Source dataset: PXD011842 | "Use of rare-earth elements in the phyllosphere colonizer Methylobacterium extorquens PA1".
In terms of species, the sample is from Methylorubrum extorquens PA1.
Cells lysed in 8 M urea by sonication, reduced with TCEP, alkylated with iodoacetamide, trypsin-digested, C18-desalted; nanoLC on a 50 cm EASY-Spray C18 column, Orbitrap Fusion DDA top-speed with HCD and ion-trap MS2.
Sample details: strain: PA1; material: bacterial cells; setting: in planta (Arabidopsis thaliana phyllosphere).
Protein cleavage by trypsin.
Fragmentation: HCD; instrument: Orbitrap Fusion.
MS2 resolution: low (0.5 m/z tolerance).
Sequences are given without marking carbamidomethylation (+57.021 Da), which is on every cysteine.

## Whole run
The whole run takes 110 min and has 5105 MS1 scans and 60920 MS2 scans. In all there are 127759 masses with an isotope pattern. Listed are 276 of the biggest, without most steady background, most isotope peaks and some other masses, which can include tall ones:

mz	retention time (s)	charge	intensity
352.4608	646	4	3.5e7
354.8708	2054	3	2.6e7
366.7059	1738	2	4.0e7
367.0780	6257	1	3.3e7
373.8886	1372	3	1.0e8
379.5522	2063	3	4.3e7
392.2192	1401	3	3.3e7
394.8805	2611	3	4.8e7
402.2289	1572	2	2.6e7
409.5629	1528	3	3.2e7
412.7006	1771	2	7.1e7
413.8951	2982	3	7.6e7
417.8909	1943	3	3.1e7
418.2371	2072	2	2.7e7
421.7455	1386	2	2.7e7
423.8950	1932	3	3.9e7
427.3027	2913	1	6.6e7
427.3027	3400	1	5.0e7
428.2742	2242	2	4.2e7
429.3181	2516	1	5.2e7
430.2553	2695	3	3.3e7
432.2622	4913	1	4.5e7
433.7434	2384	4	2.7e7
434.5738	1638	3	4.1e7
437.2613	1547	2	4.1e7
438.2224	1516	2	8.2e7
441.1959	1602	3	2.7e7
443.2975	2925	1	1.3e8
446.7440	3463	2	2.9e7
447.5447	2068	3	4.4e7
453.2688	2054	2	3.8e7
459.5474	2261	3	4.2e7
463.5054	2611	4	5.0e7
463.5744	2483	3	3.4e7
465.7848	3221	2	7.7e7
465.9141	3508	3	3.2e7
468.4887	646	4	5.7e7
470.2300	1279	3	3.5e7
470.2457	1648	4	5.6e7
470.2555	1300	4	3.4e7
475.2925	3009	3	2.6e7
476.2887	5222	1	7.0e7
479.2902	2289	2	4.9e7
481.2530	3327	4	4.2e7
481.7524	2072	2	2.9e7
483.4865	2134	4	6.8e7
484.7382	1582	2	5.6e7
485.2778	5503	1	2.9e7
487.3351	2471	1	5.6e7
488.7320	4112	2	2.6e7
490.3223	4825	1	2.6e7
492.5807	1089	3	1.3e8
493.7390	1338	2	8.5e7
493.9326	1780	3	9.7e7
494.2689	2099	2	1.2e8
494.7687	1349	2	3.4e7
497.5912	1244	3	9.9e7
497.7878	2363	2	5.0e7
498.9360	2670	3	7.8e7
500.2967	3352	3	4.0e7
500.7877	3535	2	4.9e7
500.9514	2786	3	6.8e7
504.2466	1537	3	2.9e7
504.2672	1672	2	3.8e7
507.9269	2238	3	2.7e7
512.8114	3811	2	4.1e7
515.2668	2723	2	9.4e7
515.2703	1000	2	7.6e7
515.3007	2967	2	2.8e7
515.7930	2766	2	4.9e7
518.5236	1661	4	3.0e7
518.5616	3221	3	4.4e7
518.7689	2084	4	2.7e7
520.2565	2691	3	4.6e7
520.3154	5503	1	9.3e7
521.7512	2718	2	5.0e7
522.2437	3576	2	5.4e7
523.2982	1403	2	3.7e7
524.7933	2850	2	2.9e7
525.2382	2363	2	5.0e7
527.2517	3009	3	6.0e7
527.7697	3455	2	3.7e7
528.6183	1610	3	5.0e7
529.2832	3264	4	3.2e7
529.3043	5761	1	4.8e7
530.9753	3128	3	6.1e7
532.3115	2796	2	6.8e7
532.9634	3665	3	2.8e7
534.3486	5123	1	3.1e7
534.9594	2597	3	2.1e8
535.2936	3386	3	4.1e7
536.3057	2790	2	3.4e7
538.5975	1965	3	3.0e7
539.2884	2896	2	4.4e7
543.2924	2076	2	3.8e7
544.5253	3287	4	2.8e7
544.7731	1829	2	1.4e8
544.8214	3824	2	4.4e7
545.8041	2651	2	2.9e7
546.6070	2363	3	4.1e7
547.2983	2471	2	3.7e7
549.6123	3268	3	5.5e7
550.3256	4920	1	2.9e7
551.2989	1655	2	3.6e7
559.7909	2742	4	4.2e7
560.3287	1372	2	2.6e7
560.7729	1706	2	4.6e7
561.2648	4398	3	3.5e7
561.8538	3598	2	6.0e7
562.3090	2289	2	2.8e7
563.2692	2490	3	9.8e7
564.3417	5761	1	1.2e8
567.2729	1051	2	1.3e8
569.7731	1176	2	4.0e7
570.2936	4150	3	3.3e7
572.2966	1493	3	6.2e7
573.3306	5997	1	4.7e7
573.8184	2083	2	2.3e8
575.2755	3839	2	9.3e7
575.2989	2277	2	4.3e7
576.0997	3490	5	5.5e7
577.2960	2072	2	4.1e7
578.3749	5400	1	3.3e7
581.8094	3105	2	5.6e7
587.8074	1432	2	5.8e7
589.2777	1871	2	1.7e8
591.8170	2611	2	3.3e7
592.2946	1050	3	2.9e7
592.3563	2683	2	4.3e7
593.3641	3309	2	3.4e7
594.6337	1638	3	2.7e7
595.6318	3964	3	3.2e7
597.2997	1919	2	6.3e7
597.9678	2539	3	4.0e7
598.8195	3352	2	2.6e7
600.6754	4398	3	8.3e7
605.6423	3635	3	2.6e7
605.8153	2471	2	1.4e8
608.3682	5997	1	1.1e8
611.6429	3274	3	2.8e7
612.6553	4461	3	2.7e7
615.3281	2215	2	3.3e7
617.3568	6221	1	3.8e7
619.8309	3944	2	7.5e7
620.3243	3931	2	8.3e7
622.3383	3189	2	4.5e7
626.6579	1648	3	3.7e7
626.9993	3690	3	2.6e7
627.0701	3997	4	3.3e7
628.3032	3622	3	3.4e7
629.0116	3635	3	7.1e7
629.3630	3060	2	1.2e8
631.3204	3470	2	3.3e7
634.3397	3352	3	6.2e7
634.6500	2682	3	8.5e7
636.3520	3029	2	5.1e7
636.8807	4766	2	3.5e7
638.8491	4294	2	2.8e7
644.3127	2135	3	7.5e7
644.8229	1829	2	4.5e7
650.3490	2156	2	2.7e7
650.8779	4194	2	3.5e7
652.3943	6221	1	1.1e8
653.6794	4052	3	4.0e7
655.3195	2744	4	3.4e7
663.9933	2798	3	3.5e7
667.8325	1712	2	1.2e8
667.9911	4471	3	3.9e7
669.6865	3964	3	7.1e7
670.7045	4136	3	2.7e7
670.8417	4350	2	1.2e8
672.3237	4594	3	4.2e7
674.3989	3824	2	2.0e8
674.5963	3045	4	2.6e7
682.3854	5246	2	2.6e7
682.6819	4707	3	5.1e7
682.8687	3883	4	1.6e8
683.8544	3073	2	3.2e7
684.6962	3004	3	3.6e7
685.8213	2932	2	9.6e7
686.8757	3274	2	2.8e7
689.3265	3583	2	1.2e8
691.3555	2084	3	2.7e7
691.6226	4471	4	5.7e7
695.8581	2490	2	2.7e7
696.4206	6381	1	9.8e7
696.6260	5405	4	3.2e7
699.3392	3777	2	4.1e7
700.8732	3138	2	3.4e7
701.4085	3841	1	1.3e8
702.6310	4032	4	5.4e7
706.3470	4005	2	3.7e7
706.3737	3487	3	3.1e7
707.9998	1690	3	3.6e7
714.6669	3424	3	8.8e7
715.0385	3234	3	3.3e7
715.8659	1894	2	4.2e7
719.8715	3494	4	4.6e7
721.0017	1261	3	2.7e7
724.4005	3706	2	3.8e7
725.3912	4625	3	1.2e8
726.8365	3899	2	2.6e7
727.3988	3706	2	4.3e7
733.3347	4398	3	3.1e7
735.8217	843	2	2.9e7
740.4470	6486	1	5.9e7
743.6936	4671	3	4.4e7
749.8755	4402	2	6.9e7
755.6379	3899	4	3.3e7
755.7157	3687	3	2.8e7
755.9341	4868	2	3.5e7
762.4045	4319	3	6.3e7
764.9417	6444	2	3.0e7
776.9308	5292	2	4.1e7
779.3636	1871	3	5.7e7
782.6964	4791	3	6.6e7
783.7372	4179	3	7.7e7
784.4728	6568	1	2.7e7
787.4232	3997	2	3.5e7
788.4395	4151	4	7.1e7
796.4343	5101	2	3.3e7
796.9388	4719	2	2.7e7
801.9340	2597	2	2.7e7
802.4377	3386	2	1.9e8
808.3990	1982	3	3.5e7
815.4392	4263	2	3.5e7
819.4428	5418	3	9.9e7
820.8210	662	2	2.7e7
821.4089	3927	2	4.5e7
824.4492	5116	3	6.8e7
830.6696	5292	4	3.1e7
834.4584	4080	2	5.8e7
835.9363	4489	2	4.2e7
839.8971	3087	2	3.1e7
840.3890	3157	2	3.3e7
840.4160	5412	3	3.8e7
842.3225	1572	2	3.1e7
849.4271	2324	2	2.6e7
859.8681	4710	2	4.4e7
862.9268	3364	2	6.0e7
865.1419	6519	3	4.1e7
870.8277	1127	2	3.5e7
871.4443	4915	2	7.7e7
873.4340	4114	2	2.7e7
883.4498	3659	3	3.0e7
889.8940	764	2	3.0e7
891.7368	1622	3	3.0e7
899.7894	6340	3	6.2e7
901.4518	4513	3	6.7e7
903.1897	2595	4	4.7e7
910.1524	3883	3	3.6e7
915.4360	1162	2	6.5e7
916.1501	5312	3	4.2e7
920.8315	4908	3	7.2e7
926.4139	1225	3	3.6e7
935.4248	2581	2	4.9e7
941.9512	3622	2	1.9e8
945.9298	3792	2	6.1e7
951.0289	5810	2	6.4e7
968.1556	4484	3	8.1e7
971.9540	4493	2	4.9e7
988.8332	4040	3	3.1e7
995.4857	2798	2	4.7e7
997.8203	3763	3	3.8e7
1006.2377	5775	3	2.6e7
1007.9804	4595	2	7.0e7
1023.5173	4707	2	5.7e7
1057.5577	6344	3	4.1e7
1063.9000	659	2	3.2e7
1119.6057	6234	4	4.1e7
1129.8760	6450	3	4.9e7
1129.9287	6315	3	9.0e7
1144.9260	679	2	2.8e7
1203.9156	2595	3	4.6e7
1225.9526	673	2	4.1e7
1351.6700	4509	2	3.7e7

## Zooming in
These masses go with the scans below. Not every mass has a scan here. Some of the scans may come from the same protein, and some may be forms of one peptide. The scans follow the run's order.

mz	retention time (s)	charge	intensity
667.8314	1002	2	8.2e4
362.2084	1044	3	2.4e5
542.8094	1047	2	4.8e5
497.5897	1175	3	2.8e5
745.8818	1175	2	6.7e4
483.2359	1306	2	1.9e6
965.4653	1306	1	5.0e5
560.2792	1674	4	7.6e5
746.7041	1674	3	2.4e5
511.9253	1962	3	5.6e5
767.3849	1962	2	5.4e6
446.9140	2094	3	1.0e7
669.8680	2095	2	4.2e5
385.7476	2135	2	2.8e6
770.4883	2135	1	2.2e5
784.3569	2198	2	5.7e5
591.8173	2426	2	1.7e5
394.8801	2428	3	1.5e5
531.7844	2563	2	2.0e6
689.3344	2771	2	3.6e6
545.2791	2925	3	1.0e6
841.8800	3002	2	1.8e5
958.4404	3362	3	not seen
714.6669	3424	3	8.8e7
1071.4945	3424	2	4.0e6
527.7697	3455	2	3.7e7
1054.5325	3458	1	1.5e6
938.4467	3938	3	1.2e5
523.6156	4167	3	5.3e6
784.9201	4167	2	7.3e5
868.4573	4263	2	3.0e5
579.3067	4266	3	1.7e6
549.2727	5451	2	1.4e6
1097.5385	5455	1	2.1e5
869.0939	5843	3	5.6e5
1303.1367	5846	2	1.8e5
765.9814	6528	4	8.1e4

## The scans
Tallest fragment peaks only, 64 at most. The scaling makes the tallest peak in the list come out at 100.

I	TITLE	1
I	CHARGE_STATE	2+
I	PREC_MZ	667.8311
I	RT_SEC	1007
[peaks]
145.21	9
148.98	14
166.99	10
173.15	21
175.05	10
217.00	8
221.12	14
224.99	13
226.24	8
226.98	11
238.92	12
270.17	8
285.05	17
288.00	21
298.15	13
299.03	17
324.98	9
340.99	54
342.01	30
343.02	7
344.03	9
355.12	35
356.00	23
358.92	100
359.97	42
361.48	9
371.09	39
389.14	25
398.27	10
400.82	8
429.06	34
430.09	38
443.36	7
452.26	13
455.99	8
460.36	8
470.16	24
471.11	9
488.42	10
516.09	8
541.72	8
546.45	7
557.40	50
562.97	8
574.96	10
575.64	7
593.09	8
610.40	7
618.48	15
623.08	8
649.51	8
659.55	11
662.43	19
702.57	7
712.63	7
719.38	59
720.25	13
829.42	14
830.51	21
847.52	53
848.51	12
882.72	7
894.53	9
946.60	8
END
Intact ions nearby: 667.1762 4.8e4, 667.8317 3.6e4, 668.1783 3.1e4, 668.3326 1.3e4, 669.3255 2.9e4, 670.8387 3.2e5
Possible sequences: {"TADTVQGSTDLAR": "almost certain"}
From: Granule-associated protein (gap, A0A1S1P557, Methylorubrum extorquens)
Fragment ions:
145.21 a2+
173.15 b2+
175.05 y1+
270.17 b3-H2O+
288.00 b3+
371.09 b4-H2O+
389.14 b4+
460.36 a5+
470.16 b5-H2O+
471.11 b5-H2O+ M+1
488.42 b5+
662.43 y6+
719.38 y7+
720.25 y7+ M+1
829.42 y8-H2O+
847.52 y8+
848.51 y8+ M+1
946.60 y9+

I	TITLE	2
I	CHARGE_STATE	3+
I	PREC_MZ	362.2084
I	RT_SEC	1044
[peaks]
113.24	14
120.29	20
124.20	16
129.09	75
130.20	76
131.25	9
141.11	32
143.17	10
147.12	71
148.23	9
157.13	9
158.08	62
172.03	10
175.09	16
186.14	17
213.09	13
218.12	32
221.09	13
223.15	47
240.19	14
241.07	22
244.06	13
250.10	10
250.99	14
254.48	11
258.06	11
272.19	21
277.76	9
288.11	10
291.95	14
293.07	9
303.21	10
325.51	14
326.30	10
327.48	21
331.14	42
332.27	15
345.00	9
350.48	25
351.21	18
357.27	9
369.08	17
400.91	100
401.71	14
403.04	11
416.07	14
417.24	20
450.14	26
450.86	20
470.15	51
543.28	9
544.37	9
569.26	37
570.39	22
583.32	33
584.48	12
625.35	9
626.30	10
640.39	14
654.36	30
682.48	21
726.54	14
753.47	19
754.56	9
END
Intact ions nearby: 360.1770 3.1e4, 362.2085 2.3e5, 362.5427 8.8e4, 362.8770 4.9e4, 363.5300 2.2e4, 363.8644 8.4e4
Possible sequences: {"NAVTRPDLAK": "almost certain"}
From: DUF2059 domain-containing protein (BK022_12715, A0A1S1P3X1, Methylorubrum extorquens)
Fragment ions:
129.09 y1-H2O+
147.12 y1+
158.08 a2+
186.14 b2+
218.12 y2+
331.14 y3+
350.48 y6++
400.91 y7++
470.15 b9++
543.28 y5+

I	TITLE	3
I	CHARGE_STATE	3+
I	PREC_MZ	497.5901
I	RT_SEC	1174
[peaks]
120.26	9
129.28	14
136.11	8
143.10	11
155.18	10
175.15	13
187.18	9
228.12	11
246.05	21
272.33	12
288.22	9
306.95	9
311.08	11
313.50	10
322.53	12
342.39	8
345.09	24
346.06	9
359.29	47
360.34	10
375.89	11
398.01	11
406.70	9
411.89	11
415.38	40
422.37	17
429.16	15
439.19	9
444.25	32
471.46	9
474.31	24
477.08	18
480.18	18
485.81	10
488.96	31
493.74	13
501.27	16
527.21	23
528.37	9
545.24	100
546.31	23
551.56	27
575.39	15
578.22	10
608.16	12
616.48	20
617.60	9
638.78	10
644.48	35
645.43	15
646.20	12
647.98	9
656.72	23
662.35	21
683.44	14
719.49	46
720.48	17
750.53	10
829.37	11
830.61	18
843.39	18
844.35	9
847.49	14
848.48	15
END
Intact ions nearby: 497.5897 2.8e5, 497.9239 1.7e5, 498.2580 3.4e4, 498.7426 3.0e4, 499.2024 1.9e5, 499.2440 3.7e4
Relative to scan 1, the neutral mass is about 156.10 Da heavier. The peaks in common include that scan's y1+, y6+, y7+ and y8+. Moved by the same mass: scan 1's b3+ to 444.25 (b4+ here), b4+ to 545.24 (b5+ here), b5+ to 644.48 (b6+ here).
Possible sequences: {"RTADTVQGSTDLAR": "almost certain"}
From: Granule-associated protein (gap, A0A1S1P557, Methylorubrum extorquens)
Fragment ions:
175.15 y1+
246.05 y2+
359.29 y3+
415.38 b8++
444.25 b4+
474.31 y4+
545.24 b5+
546.31 b5+ M+1
575.39 y5+
644.48 b6+
645.43 b6+ M+1
662.35 y6+
719.49 y7+
720.48 y7+ M+1
829.37 b8+
847.49 y8+

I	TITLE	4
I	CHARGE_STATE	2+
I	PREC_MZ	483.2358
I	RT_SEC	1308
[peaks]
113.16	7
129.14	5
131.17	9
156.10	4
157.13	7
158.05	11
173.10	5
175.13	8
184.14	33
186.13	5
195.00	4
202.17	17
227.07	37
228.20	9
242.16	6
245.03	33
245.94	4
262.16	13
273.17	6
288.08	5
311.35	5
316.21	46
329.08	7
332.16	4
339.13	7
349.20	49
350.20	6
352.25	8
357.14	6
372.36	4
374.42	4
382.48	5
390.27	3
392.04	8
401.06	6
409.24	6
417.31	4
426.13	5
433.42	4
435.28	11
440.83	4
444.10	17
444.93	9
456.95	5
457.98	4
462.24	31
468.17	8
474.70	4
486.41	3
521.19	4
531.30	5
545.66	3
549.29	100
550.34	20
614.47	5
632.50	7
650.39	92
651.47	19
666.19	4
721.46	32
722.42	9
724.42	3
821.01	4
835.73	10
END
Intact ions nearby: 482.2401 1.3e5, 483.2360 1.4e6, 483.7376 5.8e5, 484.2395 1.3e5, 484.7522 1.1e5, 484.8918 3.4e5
Possible sequences: {"(+43.01)-SNATSISSR": "highly likely"}
From: Granule-associated protein (gap, A0A1S1P557, Methylorubrum extorquens)
Fragment ions:
131.17 b1+
157.13 y1-H2O+
158.05 y1-NH3+
175.13 y1+
227.07 b2-H2O+
245.03 b2+
262.16 y2+
288.08 a3+
316.21 b3+
332.16 y3-NH3+
349.20 y3+
350.20 y3+ M+1
352.25 y7-H2O++
417.31 b4+
462.24 y4+
531.30 y5-H2O+
549.29 y5+
550.34 y5+ M+1
650.39 y6+
651.47 y6+ M+1
721.46 y7+
722.42 y7+ M+1

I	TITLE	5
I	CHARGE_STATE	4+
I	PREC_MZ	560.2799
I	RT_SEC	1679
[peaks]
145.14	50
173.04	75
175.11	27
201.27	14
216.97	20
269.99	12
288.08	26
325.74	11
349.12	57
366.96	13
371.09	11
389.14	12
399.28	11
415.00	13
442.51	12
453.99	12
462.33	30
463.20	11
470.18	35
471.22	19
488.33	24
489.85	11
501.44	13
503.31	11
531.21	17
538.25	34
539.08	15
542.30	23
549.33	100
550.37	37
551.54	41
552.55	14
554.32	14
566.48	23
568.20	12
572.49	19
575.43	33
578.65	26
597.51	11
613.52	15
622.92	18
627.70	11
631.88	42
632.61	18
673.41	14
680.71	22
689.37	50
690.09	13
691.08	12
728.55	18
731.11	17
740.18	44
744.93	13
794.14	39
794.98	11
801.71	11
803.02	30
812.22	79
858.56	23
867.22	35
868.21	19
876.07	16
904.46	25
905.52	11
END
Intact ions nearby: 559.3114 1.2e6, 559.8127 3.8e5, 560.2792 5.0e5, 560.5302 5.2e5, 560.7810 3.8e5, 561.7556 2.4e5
Relative to scan 1, the neutral mass is about 903.44 Da heavier. Shared peaks include scan 1's b2+, b3+, b4+, b5+ and y1+.
Possible sequences: {"TADTVQGSTDLARSNATSISSR": "almost certain"}
From: Granule-associated protein (gap, A0A1S1P557, Methylorubrum extorquens)
Fragment ions:
145.14 a2+
173.04 b2+
175.11 y1+
288.08 b3+
349.12 y3+
371.09 b4-H2O+
389.14 b4+
462.33 y4+
463.20 y4+ M+1
470.18 b5-H2O+
488.33 b5+
549.33 y5+
550.37 y5+ M+1
575.43 y11++
631.88 y12++
673.41 b7+
689.37 y13++
740.18 y14++
812.22 y16++
876.07 y17++
904.46 y9-H2O+
905.52 y9-H2O+ M+1

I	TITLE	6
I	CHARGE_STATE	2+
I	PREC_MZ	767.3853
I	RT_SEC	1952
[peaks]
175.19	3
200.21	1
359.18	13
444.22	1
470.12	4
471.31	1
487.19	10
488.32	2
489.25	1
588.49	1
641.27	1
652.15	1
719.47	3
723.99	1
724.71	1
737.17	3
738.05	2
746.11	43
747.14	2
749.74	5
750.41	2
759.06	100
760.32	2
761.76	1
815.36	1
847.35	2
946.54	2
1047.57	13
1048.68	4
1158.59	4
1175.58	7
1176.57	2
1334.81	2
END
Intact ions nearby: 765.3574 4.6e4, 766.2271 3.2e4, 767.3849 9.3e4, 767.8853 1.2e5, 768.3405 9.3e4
Compared with scan 3, this peptide measures about 43.01 Da heavier. Shared peaks include scan 3's y1+, y3+ and y7+. Moved by the same mass: scan 3's b4+ to 487.19.
Possible sequences: {"(+43.01)-RTADTVQGSTDLAR": "highly likely"}
From: Granule-associated protein (gap, A0A1S1P557, Methylorubrum extorquens)
Fragment ions:
175.19 y1+
200.21 b1+
359.18 y3+
470.12 b4-NH3+
471.31 b4-NH3+ M+1
487.19 b4+
488.32 b4+ M+1
719.47 y7+
1047.57 y10+
1048.68 y10+ M+1
1158.59 b11-NH3+
1175.58 b11+
1176.57 b11+ M+1

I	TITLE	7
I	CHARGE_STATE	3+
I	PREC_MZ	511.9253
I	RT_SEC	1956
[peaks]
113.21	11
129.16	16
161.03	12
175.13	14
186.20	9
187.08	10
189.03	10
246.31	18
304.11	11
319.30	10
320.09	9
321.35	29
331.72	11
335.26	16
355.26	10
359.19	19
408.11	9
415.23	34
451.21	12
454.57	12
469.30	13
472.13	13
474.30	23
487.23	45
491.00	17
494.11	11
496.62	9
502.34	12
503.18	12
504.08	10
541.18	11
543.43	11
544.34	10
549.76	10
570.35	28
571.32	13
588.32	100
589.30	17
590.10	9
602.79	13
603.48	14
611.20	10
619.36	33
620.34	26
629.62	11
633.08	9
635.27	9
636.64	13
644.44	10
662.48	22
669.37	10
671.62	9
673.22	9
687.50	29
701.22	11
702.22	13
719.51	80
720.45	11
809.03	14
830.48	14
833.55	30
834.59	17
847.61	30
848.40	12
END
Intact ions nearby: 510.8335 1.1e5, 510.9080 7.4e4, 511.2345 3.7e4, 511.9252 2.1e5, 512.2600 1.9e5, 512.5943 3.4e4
The same neutral mass as scan 6, at another charge and at about the same time. Shared peaks include that scan's b4+, y1+, y3+ and y7+.
Possible sequences: {"(+43.01)-RTADTVQGSTDLAR": "highly likely"}
From: Granule-associated protein (gap, A0A1S1P557, Methylorubrum extorquens)
Fragment ions:
175.13 y1+
246.31 y2+
355.26 b3-NH3+
359.19 y3+
469.30 b4-H2O+
474.30 y4+
487.23 b4+
570.35 b5-H2O+
571.32 b5-H2O+ M+1
588.32 b5+ or b11++
662.48 y6+
669.37 b6-H2O+
687.50 b6+
719.51 y7+
720.45 y7+ M+1
847.61 y8+

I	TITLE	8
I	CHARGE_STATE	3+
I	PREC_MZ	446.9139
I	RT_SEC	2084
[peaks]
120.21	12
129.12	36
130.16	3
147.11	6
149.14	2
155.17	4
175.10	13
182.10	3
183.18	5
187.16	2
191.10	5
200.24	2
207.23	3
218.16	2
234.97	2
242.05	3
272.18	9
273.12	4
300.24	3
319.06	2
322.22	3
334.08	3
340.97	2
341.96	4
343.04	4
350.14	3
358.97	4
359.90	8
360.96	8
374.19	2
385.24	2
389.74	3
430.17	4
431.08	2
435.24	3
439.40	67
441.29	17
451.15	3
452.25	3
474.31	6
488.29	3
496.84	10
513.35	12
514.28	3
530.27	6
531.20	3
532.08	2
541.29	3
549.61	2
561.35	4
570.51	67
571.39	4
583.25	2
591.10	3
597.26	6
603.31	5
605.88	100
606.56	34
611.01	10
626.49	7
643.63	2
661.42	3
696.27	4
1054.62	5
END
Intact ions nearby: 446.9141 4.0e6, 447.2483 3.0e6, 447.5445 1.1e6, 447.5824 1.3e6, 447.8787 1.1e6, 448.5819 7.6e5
Possible sequences: {"KAFDSFIGAARR": "almost certain"}
From: Granule-associated protein (gap, A0A1S1P557, Methylorubrum extorquens)
Fragment ions:
120.21 F immonium
175.10 y1+
182.10 b2-H2O+
200.24 b2+
322.22 y6++
385.24 y3-NH3+
439.40 y8++
441.29 prec-H2O+++
496.84 y9++
513.35 y5-NH3+
514.28 y5-NH3+ M+1
530.27 y5+
570.51 y10++
605.88 y11++
696.27 b6+

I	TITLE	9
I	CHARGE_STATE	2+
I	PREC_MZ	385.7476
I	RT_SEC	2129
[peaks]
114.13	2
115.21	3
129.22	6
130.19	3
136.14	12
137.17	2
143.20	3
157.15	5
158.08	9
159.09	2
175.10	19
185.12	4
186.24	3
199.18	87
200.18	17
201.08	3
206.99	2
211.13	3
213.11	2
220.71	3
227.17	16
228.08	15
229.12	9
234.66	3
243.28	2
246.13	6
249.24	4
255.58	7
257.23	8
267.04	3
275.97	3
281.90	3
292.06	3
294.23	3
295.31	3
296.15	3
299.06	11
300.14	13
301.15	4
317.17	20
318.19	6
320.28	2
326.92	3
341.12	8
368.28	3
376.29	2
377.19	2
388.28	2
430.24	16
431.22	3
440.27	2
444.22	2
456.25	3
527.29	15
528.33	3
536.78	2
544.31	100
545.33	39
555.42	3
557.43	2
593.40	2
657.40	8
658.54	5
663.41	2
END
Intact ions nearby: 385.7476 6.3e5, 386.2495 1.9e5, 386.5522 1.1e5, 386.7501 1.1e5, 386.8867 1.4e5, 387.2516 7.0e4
Possible sequences: {"LINIAAR": "almost certain"}
From: DUF2059 domain-containing protein (BK022_12715, A0A1S1P3X1, Methylorubrum extorquens)
Fragment ions:
158.08 y1-NH3+
175.10 y1+
199.18 a2+
227.17 b2+
246.13 y2+
299.06 y3-H2O+
300.14 y3-NH3+
317.17 y3+
341.12 b3+
430.24 y4+
431.22 y4+ M+1
527.29 y5-NH3+
528.33 y5-NH3+ M+1
544.31 y5+
545.33 y5+ M+1
657.40 y6+

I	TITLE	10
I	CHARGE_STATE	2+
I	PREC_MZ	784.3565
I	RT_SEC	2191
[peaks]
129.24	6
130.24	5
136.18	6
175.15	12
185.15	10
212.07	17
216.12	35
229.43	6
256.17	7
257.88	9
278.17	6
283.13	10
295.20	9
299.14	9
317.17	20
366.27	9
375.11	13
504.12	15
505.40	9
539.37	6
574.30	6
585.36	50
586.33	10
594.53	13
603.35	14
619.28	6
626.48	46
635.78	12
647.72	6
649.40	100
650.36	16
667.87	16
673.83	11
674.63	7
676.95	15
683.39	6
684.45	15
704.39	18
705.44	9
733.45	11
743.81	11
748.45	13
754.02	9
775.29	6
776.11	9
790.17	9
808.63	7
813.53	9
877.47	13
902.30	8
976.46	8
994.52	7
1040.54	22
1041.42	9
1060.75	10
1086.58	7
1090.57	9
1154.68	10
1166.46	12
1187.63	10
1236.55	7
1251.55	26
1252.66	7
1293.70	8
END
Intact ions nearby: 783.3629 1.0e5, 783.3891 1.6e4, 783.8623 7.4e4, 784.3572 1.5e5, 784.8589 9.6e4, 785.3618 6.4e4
Possible sequences: {"TNTPNYEVPTEM(+15.99)R": "almost certain"}
From: Granule-associated protein (gap, A0A1S1P557, Methylorubrum extorquens)
Fragment ions:
136.18 Y immonium
175.15 y1+
216.12 b2+
299.14 b3-H2O+
317.17 b3+
626.48 y10++
649.40 y5+
650.36 y5+ M+1
667.87 y11-H2O++
676.95 y11++
748.45 y6+
775.29 prec-H2O++
877.47 y7+
902.30 b8-NH3+
1040.54 y8+
1041.42 y8+ M+1
1154.68 y9+
1251.55 y10+
1252.66 y10+ M+1

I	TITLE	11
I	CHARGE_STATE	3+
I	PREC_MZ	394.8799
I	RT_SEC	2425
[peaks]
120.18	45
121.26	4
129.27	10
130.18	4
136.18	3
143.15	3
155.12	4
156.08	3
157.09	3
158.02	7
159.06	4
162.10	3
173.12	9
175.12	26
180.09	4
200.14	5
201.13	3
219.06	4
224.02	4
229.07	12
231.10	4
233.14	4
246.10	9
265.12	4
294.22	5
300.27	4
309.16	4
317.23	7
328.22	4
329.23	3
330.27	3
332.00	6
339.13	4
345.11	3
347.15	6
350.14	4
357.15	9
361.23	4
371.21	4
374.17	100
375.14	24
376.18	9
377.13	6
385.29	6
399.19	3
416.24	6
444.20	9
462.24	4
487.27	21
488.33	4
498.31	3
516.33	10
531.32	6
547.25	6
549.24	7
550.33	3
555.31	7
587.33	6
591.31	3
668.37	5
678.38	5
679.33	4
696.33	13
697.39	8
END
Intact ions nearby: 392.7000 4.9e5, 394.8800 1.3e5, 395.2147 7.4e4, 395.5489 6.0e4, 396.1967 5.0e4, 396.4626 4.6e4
Compared with scan 8, this peptide measures about 156.10 Da lighter. The peaks in common include scan 8's b2+, b6+ and y1+. Moved by the same mass, divided by the ion's charge: scan 8's y5+ to 374.17 (y4+ here), y8++ to 361.23 (y7++ here).
Possible sequences: {"KAFDSFIGAAR": "almost certain"}
From: Granule-associated protein (gap, A0A1S1P557, Methylorubrum extorquens)
Fragment ions:
120.18 F immonium
175.12 y1+
200.14 b2+
229.07 y2-NH3+
246.10 y2+
317.23 y3+
347.15 b3+
357.15 y4-NH3+
361.23 y7++
374.17 y4+
375.14 y4+ M+1
444.20 b4-H2O+
462.24 b4+
487.27 y5+
488.33 y5+ M+1
549.24 b5+
696.33 b6+

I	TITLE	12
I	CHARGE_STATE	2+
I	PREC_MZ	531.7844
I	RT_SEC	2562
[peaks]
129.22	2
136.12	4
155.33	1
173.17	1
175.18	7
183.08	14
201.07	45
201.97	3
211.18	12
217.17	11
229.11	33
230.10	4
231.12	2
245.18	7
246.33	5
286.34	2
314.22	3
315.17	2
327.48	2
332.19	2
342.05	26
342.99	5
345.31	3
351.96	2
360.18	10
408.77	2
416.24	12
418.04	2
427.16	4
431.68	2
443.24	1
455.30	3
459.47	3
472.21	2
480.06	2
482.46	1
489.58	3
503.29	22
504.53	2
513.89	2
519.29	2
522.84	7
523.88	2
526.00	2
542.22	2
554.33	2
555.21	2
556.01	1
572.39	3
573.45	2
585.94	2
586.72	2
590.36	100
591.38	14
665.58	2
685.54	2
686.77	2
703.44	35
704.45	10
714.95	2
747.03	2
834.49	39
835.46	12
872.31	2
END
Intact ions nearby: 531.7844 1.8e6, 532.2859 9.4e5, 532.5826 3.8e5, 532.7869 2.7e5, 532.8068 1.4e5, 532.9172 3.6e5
Possible sequences: {"EVMLSSGIAR": "almost certain"}
From: DUF2059 domain-containing protein (BK022_12715, A0A1S1P3X1, Methylorubrum extorquens)
Fragment ions:
175.18 y1+
201.07 a2+
211.18 b2-H2O+
229.11 b2+
332.19 a3+
342.05 b3-H2O+
360.18 b3+
416.24 y4+
455.30 b4-H2O+
503.29 y5+
522.84 prec-H2O++
572.39 y6-H2O+
590.36 y6+
591.38 y6+ M+1
703.44 y7+
834.49 y8+
835.46 y8+ M+1

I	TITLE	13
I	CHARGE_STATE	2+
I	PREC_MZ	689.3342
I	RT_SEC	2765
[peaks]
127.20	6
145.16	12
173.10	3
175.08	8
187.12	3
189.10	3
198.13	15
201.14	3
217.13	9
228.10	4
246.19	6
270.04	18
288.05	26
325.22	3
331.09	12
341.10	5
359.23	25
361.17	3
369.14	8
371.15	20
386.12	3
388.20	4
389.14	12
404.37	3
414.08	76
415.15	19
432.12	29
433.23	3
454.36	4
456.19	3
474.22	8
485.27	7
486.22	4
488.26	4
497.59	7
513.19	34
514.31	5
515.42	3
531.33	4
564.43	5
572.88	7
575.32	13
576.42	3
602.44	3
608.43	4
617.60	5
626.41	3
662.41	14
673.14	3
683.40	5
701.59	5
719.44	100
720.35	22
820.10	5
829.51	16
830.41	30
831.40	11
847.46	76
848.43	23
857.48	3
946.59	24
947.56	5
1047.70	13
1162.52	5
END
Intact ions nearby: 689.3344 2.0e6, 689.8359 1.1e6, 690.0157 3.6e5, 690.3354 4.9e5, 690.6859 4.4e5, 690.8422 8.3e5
Relative to scan 1, this peptide measures about 43.01 Da heavier. Recurring here: that scan's y1+, y6+, y7+, y8+ and y9+. Moved by the same mass: scan 1's b3+ to 331.09, b4+ to 432.12, b5+ to 531.33.
Possible sequences: {"(+43.01)-TADTVQGSTDLAR": "highly likely"}
From: Granule-associated protein (gap, A0A1S1P557, Methylorubrum extorquens)
Fragment ions:
145.16 b1+
175.08 y1+
198.13 b2-H2O+
228.10 y2-H2O+
246.19 y2+
331.09 b3+
359.23 y3+
414.08 b4-H2O+
415.15 b4-H2O+ M+1
432.12 b4+
433.23 b4+ M+1
474.22 y4+
513.19 b5-H2O+
514.31 b5-H2O+ M+1
531.33 b5+
575.32 y5+
576.42 y5+ M+1
662.41 y6+
719.44 y7+
720.35 y7+ M+1
829.51 y8-H2O+
830.41 y8-NH3+
831.40 y8-NH3+ M+1
847.46 y8+
848.43 y8+ M+1
946.59 y9+
947.56 y9+ M+1
1047.70 y10+
1162.52 y11+

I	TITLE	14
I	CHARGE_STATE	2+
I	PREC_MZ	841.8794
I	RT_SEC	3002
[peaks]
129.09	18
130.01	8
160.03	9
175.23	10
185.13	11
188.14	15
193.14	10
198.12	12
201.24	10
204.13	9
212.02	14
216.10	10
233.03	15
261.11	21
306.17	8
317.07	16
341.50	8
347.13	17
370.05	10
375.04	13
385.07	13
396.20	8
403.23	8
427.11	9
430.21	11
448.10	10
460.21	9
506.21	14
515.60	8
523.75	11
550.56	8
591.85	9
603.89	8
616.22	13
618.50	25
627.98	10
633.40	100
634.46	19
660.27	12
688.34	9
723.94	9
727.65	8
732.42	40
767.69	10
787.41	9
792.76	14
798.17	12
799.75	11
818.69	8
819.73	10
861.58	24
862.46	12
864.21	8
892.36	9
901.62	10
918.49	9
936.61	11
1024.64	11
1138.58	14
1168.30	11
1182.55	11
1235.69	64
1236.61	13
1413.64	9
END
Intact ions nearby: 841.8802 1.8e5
Possible sequences: {"MTNTPNYEVPTEMR": "almost certain"}
From: Granule-associated protein (gap, A0A1S1P557, Methylorubrum extorquens)
Fragment ions:
175.23 y1+
233.03 b2+
306.17 y2+
347.13 b3+
430.21 b4-H2O+
448.10 b4+
618.50 y10++
633.40 y5+
634.46 y5+ M+1
732.42 y6+
861.58 y7+
862.46 y7+ M+1
1024.64 y8+
1138.58 y9+
1235.69 y10+
1236.61 y10+ M+1

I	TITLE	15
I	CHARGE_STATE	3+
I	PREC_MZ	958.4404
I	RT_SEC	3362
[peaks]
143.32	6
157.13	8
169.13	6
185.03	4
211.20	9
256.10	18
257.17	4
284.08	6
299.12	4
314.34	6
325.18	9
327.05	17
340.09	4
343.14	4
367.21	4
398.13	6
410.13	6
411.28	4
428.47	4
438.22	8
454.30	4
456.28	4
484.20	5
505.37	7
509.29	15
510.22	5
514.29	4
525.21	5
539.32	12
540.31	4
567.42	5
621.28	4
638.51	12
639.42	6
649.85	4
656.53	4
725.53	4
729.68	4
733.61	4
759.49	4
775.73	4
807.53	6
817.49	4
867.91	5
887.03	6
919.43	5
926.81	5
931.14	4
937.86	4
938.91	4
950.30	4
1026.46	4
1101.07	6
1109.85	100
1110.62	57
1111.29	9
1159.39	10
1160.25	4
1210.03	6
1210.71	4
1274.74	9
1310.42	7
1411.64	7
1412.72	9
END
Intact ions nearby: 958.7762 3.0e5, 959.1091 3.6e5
Possible sequences: {"AALAETVPAAEDVSHPDYEDTADATSAR": "highly likely"}
From: C4-dicarboxylate ABC transporter substrate-binding protein (BK022_20570, A0A1S1P1X3, Methylorubrum extorquens)
Fragment ions:
157.13 y1-H2O+
256.10 b3+
327.05 b4+
438.22 b5-H2O+
454.30 y9++
456.28 b5+
505.37 y5+
539.32 b6-H2O+
540.31 b6-H2O+ M+1
638.51 b7-H2O+
639.42 b7-H2O+ M+1
656.53 b7+
919.43 b18++
1109.85 y21++
1159.39 y22++
1411.64 y13+

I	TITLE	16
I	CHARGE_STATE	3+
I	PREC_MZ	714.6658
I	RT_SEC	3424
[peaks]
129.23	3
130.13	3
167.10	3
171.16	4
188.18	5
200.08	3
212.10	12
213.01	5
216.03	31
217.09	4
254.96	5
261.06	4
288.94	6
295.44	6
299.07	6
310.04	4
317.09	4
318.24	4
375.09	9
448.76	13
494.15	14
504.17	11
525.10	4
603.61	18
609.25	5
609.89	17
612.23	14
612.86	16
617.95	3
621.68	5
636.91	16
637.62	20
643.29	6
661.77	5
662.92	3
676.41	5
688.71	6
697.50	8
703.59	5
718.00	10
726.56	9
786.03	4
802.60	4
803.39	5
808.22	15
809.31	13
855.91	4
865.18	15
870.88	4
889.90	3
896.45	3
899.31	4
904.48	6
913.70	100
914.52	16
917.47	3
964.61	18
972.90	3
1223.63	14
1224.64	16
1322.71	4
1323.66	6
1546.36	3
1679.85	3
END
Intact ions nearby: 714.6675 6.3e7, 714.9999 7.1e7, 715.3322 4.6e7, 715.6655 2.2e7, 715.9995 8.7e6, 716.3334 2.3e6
Against scan 10, this peptide measures about 574.28 Da heavier. Shared peaks include scan 10's b2+ and b3+. Moved by the same mass, divided by the ion's charge: that scan's y5+ to 1223.63 (y10+ here), y6+ to 1322.71 (y11+ here), y10++ to 913.70 (y15++ here).
Possible sequences: {"TNTPNYEVPTEMRDFAEK": "almost certain"}
From: Granule-associated protein (gap, A0A1S1P557, Methylorubrum extorquens)
Fragment ions:
130.13 y1-NH3+
188.18 a2+
216.03 b2+
299.07 b3-H2O+
317.09 b3+
448.76 y7++
494.15 y4+
609.25 y5+
612.23 y10++
661.77 y11++
726.56 y12++
803.39 b7-NH3+
808.22 y13++
855.91 y14-H2O++
865.18 y14++
896.45 y7+
904.48 y15-H2O++
913.70 y15++
1223.63 y10+
1322.71 y11+

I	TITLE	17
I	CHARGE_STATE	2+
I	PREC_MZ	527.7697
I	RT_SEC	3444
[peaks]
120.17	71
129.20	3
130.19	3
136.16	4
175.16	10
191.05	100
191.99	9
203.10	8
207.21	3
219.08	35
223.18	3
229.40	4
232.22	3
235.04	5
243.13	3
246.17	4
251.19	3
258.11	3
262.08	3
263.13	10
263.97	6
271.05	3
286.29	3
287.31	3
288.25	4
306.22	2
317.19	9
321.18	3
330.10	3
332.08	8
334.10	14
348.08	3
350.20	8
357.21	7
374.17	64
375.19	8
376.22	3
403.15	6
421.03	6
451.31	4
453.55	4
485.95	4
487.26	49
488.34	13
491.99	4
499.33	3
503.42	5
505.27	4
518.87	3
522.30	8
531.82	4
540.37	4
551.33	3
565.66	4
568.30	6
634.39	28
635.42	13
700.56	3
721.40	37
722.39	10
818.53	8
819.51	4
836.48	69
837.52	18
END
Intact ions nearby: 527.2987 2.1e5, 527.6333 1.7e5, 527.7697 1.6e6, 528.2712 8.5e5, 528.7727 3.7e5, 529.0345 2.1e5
Compared with scan 11, the neutral mass is about 128.09 Da lighter. Recurring here: scan 11's y1+, y2+, y3+, y4+ and y5+. Moved by the same mass: scan 11's b3+ to 219.08 (b2+ here), b4+ to 334.10 (b3+ here), b6+ to 568.30 (b5+ here).
Possible sequences: {"AFDSFIGAAR": "almost certain"}
From: Granule-associated protein (gap, A0A1S1P557, Methylorubrum extorquens)
Fragment ions:
120.17 F immonium
175.16 y1+
191.05 a2+
219.08 b2+
246.17 y2+
306.22 a3+
317.19 y3+
334.10 b3+
357.21 y4-NH3+
374.17 y4+
375.19 y4+ M+1
403.15 b4-H2O+
487.26 y5+
488.34 y5+ M+1
568.30 b5+
634.39 y6+
635.42 y6+ M+1
721.40 y7+
722.39 y7+ M+1
836.48 y8+
837.52 y8+ M+1

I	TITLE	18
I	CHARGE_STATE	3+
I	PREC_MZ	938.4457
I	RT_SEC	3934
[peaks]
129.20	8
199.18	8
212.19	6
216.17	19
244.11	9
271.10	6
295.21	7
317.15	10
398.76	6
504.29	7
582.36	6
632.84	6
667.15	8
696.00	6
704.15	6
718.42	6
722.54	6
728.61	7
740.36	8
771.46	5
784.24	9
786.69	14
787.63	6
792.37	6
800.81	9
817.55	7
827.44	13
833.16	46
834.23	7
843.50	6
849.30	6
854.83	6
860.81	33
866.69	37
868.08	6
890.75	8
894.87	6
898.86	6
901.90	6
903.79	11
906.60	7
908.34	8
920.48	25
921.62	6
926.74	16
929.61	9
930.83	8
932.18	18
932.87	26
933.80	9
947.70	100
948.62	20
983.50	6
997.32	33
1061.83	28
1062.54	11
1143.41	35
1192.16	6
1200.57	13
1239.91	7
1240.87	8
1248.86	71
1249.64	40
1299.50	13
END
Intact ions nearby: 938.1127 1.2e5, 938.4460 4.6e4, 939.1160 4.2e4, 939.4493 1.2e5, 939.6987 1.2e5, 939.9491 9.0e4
Possible sequences: {"TNTPNYEVPTEMRDFAEKSVEQAR via the M+1 peak": "about even", "TNTPN(+0.98)YEVPTEMRDFAEKSVEQAR": "less likely"}
The extra dalton could be deamidation or an isotope peak.
From: Granule-associated protein (gap, A0A1S1P557, Methylorubrum extorquens)
Fragment ions (best match):
199.18 b2-NH3+
216.17 b2+
317.15 b3+
718.42 y12++
784.24 y13++
792.37 a7+
800.81 y20+++
817.55 y7+
833.16 y21+++
866.69 y22+++
929.61 y8-NH3+
932.18 prec-H2O+++
947.70 y16++
997.32 y17++
1061.83 y18++
1062.54 b18++
1143.41 y19++
1248.86 y21++
1299.50 y22++

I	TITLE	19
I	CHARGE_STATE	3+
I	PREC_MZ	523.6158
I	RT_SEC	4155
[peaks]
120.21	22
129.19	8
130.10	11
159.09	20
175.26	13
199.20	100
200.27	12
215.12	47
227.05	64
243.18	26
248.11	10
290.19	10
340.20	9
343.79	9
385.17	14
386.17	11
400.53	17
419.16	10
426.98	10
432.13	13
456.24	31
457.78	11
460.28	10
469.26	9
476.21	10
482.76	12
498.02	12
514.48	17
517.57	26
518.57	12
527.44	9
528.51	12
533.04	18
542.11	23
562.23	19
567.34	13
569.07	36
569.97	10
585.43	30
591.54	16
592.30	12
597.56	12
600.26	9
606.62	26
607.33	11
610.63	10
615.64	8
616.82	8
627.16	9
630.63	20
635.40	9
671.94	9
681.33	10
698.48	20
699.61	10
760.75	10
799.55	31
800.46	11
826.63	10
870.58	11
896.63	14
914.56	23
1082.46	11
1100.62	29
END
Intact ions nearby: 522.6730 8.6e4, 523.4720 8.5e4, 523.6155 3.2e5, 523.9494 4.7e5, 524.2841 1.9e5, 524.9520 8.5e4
Possible sequences: {"LLIEWDTLEAHTK": "almost certain"}
From: Antibiotic biosynthesis monooxygenase (TK0001_3169, A0A2N9AQY4, Methylorubrum extorquens)
Fragment ions:
129.19 y1-H2O+
159.09 W immonium
199.20 a2+
248.11 y2+
385.17 y3+
400.53 y7++
456.24 y4+
457.78 y8++
567.34 y5-H2O+
585.43 y5+
615.64 y10++
671.94 y11++
698.48 y6+
699.61 y6+ M+1
799.55 y7+
800.46 y7+ M+1
914.56 y8+
1100.62 y9+

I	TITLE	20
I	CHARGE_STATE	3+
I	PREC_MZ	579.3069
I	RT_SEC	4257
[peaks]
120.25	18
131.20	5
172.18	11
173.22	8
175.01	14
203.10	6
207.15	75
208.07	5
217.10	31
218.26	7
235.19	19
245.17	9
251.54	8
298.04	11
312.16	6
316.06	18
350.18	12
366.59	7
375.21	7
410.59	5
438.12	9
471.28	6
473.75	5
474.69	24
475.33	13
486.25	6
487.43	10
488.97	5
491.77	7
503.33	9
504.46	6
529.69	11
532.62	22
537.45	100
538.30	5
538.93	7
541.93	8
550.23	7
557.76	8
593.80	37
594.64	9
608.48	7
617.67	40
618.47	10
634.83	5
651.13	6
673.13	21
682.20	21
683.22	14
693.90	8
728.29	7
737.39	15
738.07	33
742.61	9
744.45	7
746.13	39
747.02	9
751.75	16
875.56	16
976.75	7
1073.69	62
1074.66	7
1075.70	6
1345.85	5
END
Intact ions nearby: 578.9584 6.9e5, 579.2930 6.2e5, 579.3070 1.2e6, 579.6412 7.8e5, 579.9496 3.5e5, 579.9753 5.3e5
Possible sequences: {"SFDSIIPTMAEQIRK": "almost certain"}
From: DUF2059 domain-containing protein (BK022_12715, A0A1S1P3X1, Methylorubrum extorquens)
Fragment ions:
120.25 F immonium
207.15 a2+
217.10 b2-H2O+
235.19 b2+
350.18 b3+
438.12 y7++
488.97 y8++
532.62 b10++
537.45 y9++
550.23 b5+
593.80 y10++
693.90 y12++
742.61 y13-H2O++
744.45 y6+
751.75 y13++
875.56 y7+
1073.69 y9+
1074.66 y9+ M+1

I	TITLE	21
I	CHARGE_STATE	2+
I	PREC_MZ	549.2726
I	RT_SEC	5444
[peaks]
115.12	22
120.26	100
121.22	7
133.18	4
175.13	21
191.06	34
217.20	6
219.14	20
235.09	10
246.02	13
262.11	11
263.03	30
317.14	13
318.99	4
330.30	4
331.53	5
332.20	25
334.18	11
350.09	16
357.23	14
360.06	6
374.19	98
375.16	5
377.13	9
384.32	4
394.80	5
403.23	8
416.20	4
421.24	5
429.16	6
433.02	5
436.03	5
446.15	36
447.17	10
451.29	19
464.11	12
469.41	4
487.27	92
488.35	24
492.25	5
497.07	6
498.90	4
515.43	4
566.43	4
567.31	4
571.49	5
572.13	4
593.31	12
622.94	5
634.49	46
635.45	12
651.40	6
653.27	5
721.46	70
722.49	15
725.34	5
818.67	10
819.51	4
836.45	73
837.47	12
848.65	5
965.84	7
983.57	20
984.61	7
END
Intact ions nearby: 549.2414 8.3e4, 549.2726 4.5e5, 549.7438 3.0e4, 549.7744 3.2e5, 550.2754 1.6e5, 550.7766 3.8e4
Against scan 17, the neutral mass is about 43.01 Da heavier. Shared peaks include scan 17's y1+, y2+, y3+, y4+, y5+, y6+, y7+ and y8+. Moved by the same mass: scan 17's b2+ to 262.11, b3+ to 377.13.
Possible sequences: {"(+43.01)-AFDSFIGAAR": "highly likely"}
From: Granule-associated protein (gap, A0A1S1P557, Methylorubrum extorquens)
Fragment ions:
115.12 b1+
120.26 F immonium
175.13 y1+
246.02 y2+
262.11 b2+
317.14 y3+
357.23 y4-NH3+
374.19 y4+
375.16 y4+ M+1
377.13 b3+
446.15 b4-H2O+
447.17 b4-H2O+ M+1
464.11 b4+
487.27 y5+
488.35 y5+ M+1
492.25 y9++
593.31 b5-H2O+
634.49 y6+
635.45 y6+ M+1
721.46 y7+
722.49 y7+ M+1
836.45 y8+
837.47 y8+ M+1
983.57 y9+
984.61 y9+ M+1

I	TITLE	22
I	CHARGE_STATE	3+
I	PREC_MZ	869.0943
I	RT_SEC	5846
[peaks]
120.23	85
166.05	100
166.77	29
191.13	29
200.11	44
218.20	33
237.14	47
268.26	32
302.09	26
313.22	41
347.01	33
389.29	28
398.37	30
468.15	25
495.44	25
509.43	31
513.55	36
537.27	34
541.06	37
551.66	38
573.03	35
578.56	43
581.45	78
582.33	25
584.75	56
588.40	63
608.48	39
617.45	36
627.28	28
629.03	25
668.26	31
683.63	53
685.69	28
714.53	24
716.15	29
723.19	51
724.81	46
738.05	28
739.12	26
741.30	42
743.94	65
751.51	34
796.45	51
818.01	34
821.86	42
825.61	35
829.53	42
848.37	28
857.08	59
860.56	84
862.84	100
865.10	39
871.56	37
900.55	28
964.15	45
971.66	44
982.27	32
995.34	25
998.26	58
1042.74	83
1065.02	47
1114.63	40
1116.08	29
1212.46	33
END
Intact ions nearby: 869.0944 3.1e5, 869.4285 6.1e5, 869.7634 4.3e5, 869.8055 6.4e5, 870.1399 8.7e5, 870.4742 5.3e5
Possible sequences: {"AMVSPYFEAPPQVEHTELTLQAF": "highly likely"}
From: Antibiotic biosynthesis monooxygenase (TK0001_3169, A0A2N9AQY4, Methylorubrum extorquens)
Fragment ions:
120.23 F immonium
166.05 y1+
237.14 y2+
302.09 b3+
389.29 b4+
468.15 b5-H2O+
796.45 b7+

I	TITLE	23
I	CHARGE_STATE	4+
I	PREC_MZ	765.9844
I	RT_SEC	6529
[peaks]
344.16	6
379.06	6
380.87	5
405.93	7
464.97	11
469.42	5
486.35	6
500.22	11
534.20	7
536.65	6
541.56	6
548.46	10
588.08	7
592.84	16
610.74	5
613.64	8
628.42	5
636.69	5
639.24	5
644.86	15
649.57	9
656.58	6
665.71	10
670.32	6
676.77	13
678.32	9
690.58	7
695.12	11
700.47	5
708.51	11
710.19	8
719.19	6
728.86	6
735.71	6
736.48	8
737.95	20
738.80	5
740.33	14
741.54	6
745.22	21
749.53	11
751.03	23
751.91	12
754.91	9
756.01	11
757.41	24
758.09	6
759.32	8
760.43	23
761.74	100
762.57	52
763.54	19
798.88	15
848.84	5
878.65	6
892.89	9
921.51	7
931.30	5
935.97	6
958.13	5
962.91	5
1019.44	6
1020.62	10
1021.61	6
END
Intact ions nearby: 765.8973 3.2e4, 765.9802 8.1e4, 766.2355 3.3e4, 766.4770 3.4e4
Possible sequences: unassigned

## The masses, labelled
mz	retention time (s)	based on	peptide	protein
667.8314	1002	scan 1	TADTVQGSTDLAR	gap
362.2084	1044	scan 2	NAVTRPDLAK	DUF2059 domain-containing protein (A0A1S1P3X1)
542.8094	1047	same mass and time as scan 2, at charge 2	NAVTRPDLAK	DUF2059 domain-containing protein (A0A1S1P3X1)
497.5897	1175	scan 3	RTADTVQGSTDLAR	gap
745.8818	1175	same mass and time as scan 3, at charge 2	RTADTVQGSTDLAR	gap
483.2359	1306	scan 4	(+43.01)-SNATSISSR	gap
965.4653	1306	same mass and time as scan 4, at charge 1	(+43.01)-SNATSISSR	gap
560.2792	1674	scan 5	TADTVQGSTDLARSNATSISSR	gap
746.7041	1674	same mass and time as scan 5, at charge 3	TADTVQGSTDLARSNATSISSR	gap
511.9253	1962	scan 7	(+43.01)-RTADTVQGSTDLAR	gap
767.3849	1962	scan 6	(+43.01)-RTADTVQGSTDLAR	gap
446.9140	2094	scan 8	KAFDSFIGAARR	gap
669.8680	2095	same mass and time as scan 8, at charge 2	KAFDSFIGAARR	gap
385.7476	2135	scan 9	LINIAAR	DUF2059 domain-containing protein (A0A1S1P3X1)
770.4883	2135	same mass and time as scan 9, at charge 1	LINIAAR	DUF2059 domain-containing protein (A0A1S1P3X1)
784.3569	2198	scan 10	TNTPNYEVPTEM(+15.99)R	gap
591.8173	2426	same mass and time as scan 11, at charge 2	KAFDSFIGAAR	gap
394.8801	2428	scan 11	KAFDSFIGAAR	gap
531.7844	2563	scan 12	EVMLSSGIAR	DUF2059 domain-containing protein (A0A1S1P3X1)
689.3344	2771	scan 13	(+43.01)-TADTVQGSTDLAR	gap
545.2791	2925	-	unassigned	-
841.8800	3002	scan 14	MTNTPNYEVPTEMR	gap
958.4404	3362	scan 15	AALAETVPAAEDVSHPDYEDTADATSAR	C4-dicarboxylate ABC transporter substrate-binding protein (A0A1S1P1X3)
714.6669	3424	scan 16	TNTPNYEVPTEMRDFAEK	gap
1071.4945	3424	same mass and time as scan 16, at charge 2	TNTPNYEVPTEMRDFAEK	gap
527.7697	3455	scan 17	AFDSFIGAAR	gap
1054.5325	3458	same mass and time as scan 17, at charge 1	AFDSFIGAAR	gap
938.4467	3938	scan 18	TNTPNYEVPTEMRDFAEKSVEQAR via the M+1 peak (uncertain)	gap
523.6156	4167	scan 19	LLIEWDTLEAHTK	Antibiotic biosynthesis monooxygenase (A0A2N9AQY4)
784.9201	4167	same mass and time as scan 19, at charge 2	LLIEWDTLEAHTK	Antibiotic biosynthesis monooxygenase (A0A2N9AQY4)
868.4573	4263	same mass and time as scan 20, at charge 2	SFDSIIPTMAEQIRK	DUF2059 domain-containing protein (A0A1S1P3X1)
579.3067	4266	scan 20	SFDSIIPTMAEQIRK	DUF2059 domain-containing protein (A0A1S1P3X1)
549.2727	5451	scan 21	(+43.01)-AFDSFIGAAR	gap
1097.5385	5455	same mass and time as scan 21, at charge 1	(+43.01)-AFDSFIGAAR	gap
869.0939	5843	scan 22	AMVSPYFEAPPQVEHTELTLQAF	Antibiotic biosynthesis monooxygenase (A0A2N9AQY4)
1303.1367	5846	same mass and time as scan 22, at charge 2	AMVSPYFEAPPQVEHTELTLQAF	Antibiotic biosynthesis monooxygenase (A0A2N9AQY4)
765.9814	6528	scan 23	unassigned	-

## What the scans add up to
- Scans 1, 3, 4, 5, 6, 7, 8, 10, 11, 13, 14, 16, 17, 18 and 21: 11 peptides of Granule-associated protein (gap, A0A1S1P557, Methylorubrum extorquens). These scans cover residues 1-59 of its 158 residues.
- Scans 2, 9, 12 and 20: 4 peptides of DUF2059 domain-containing protein (BK022_12715, A0A1S1P3X1, Methylorubrum extorquens). These scans cover residues 70-104 and 124-130 of its 198 residues.
- Scans 19 and 22: 2 peptides of Antibiotic biosynthesis monooxygenase (TK0001_3169, A0A2N9AQY4, Methylorubrum extorquens). These scans cover residues 52-64 and 77-99 of its 99 residues.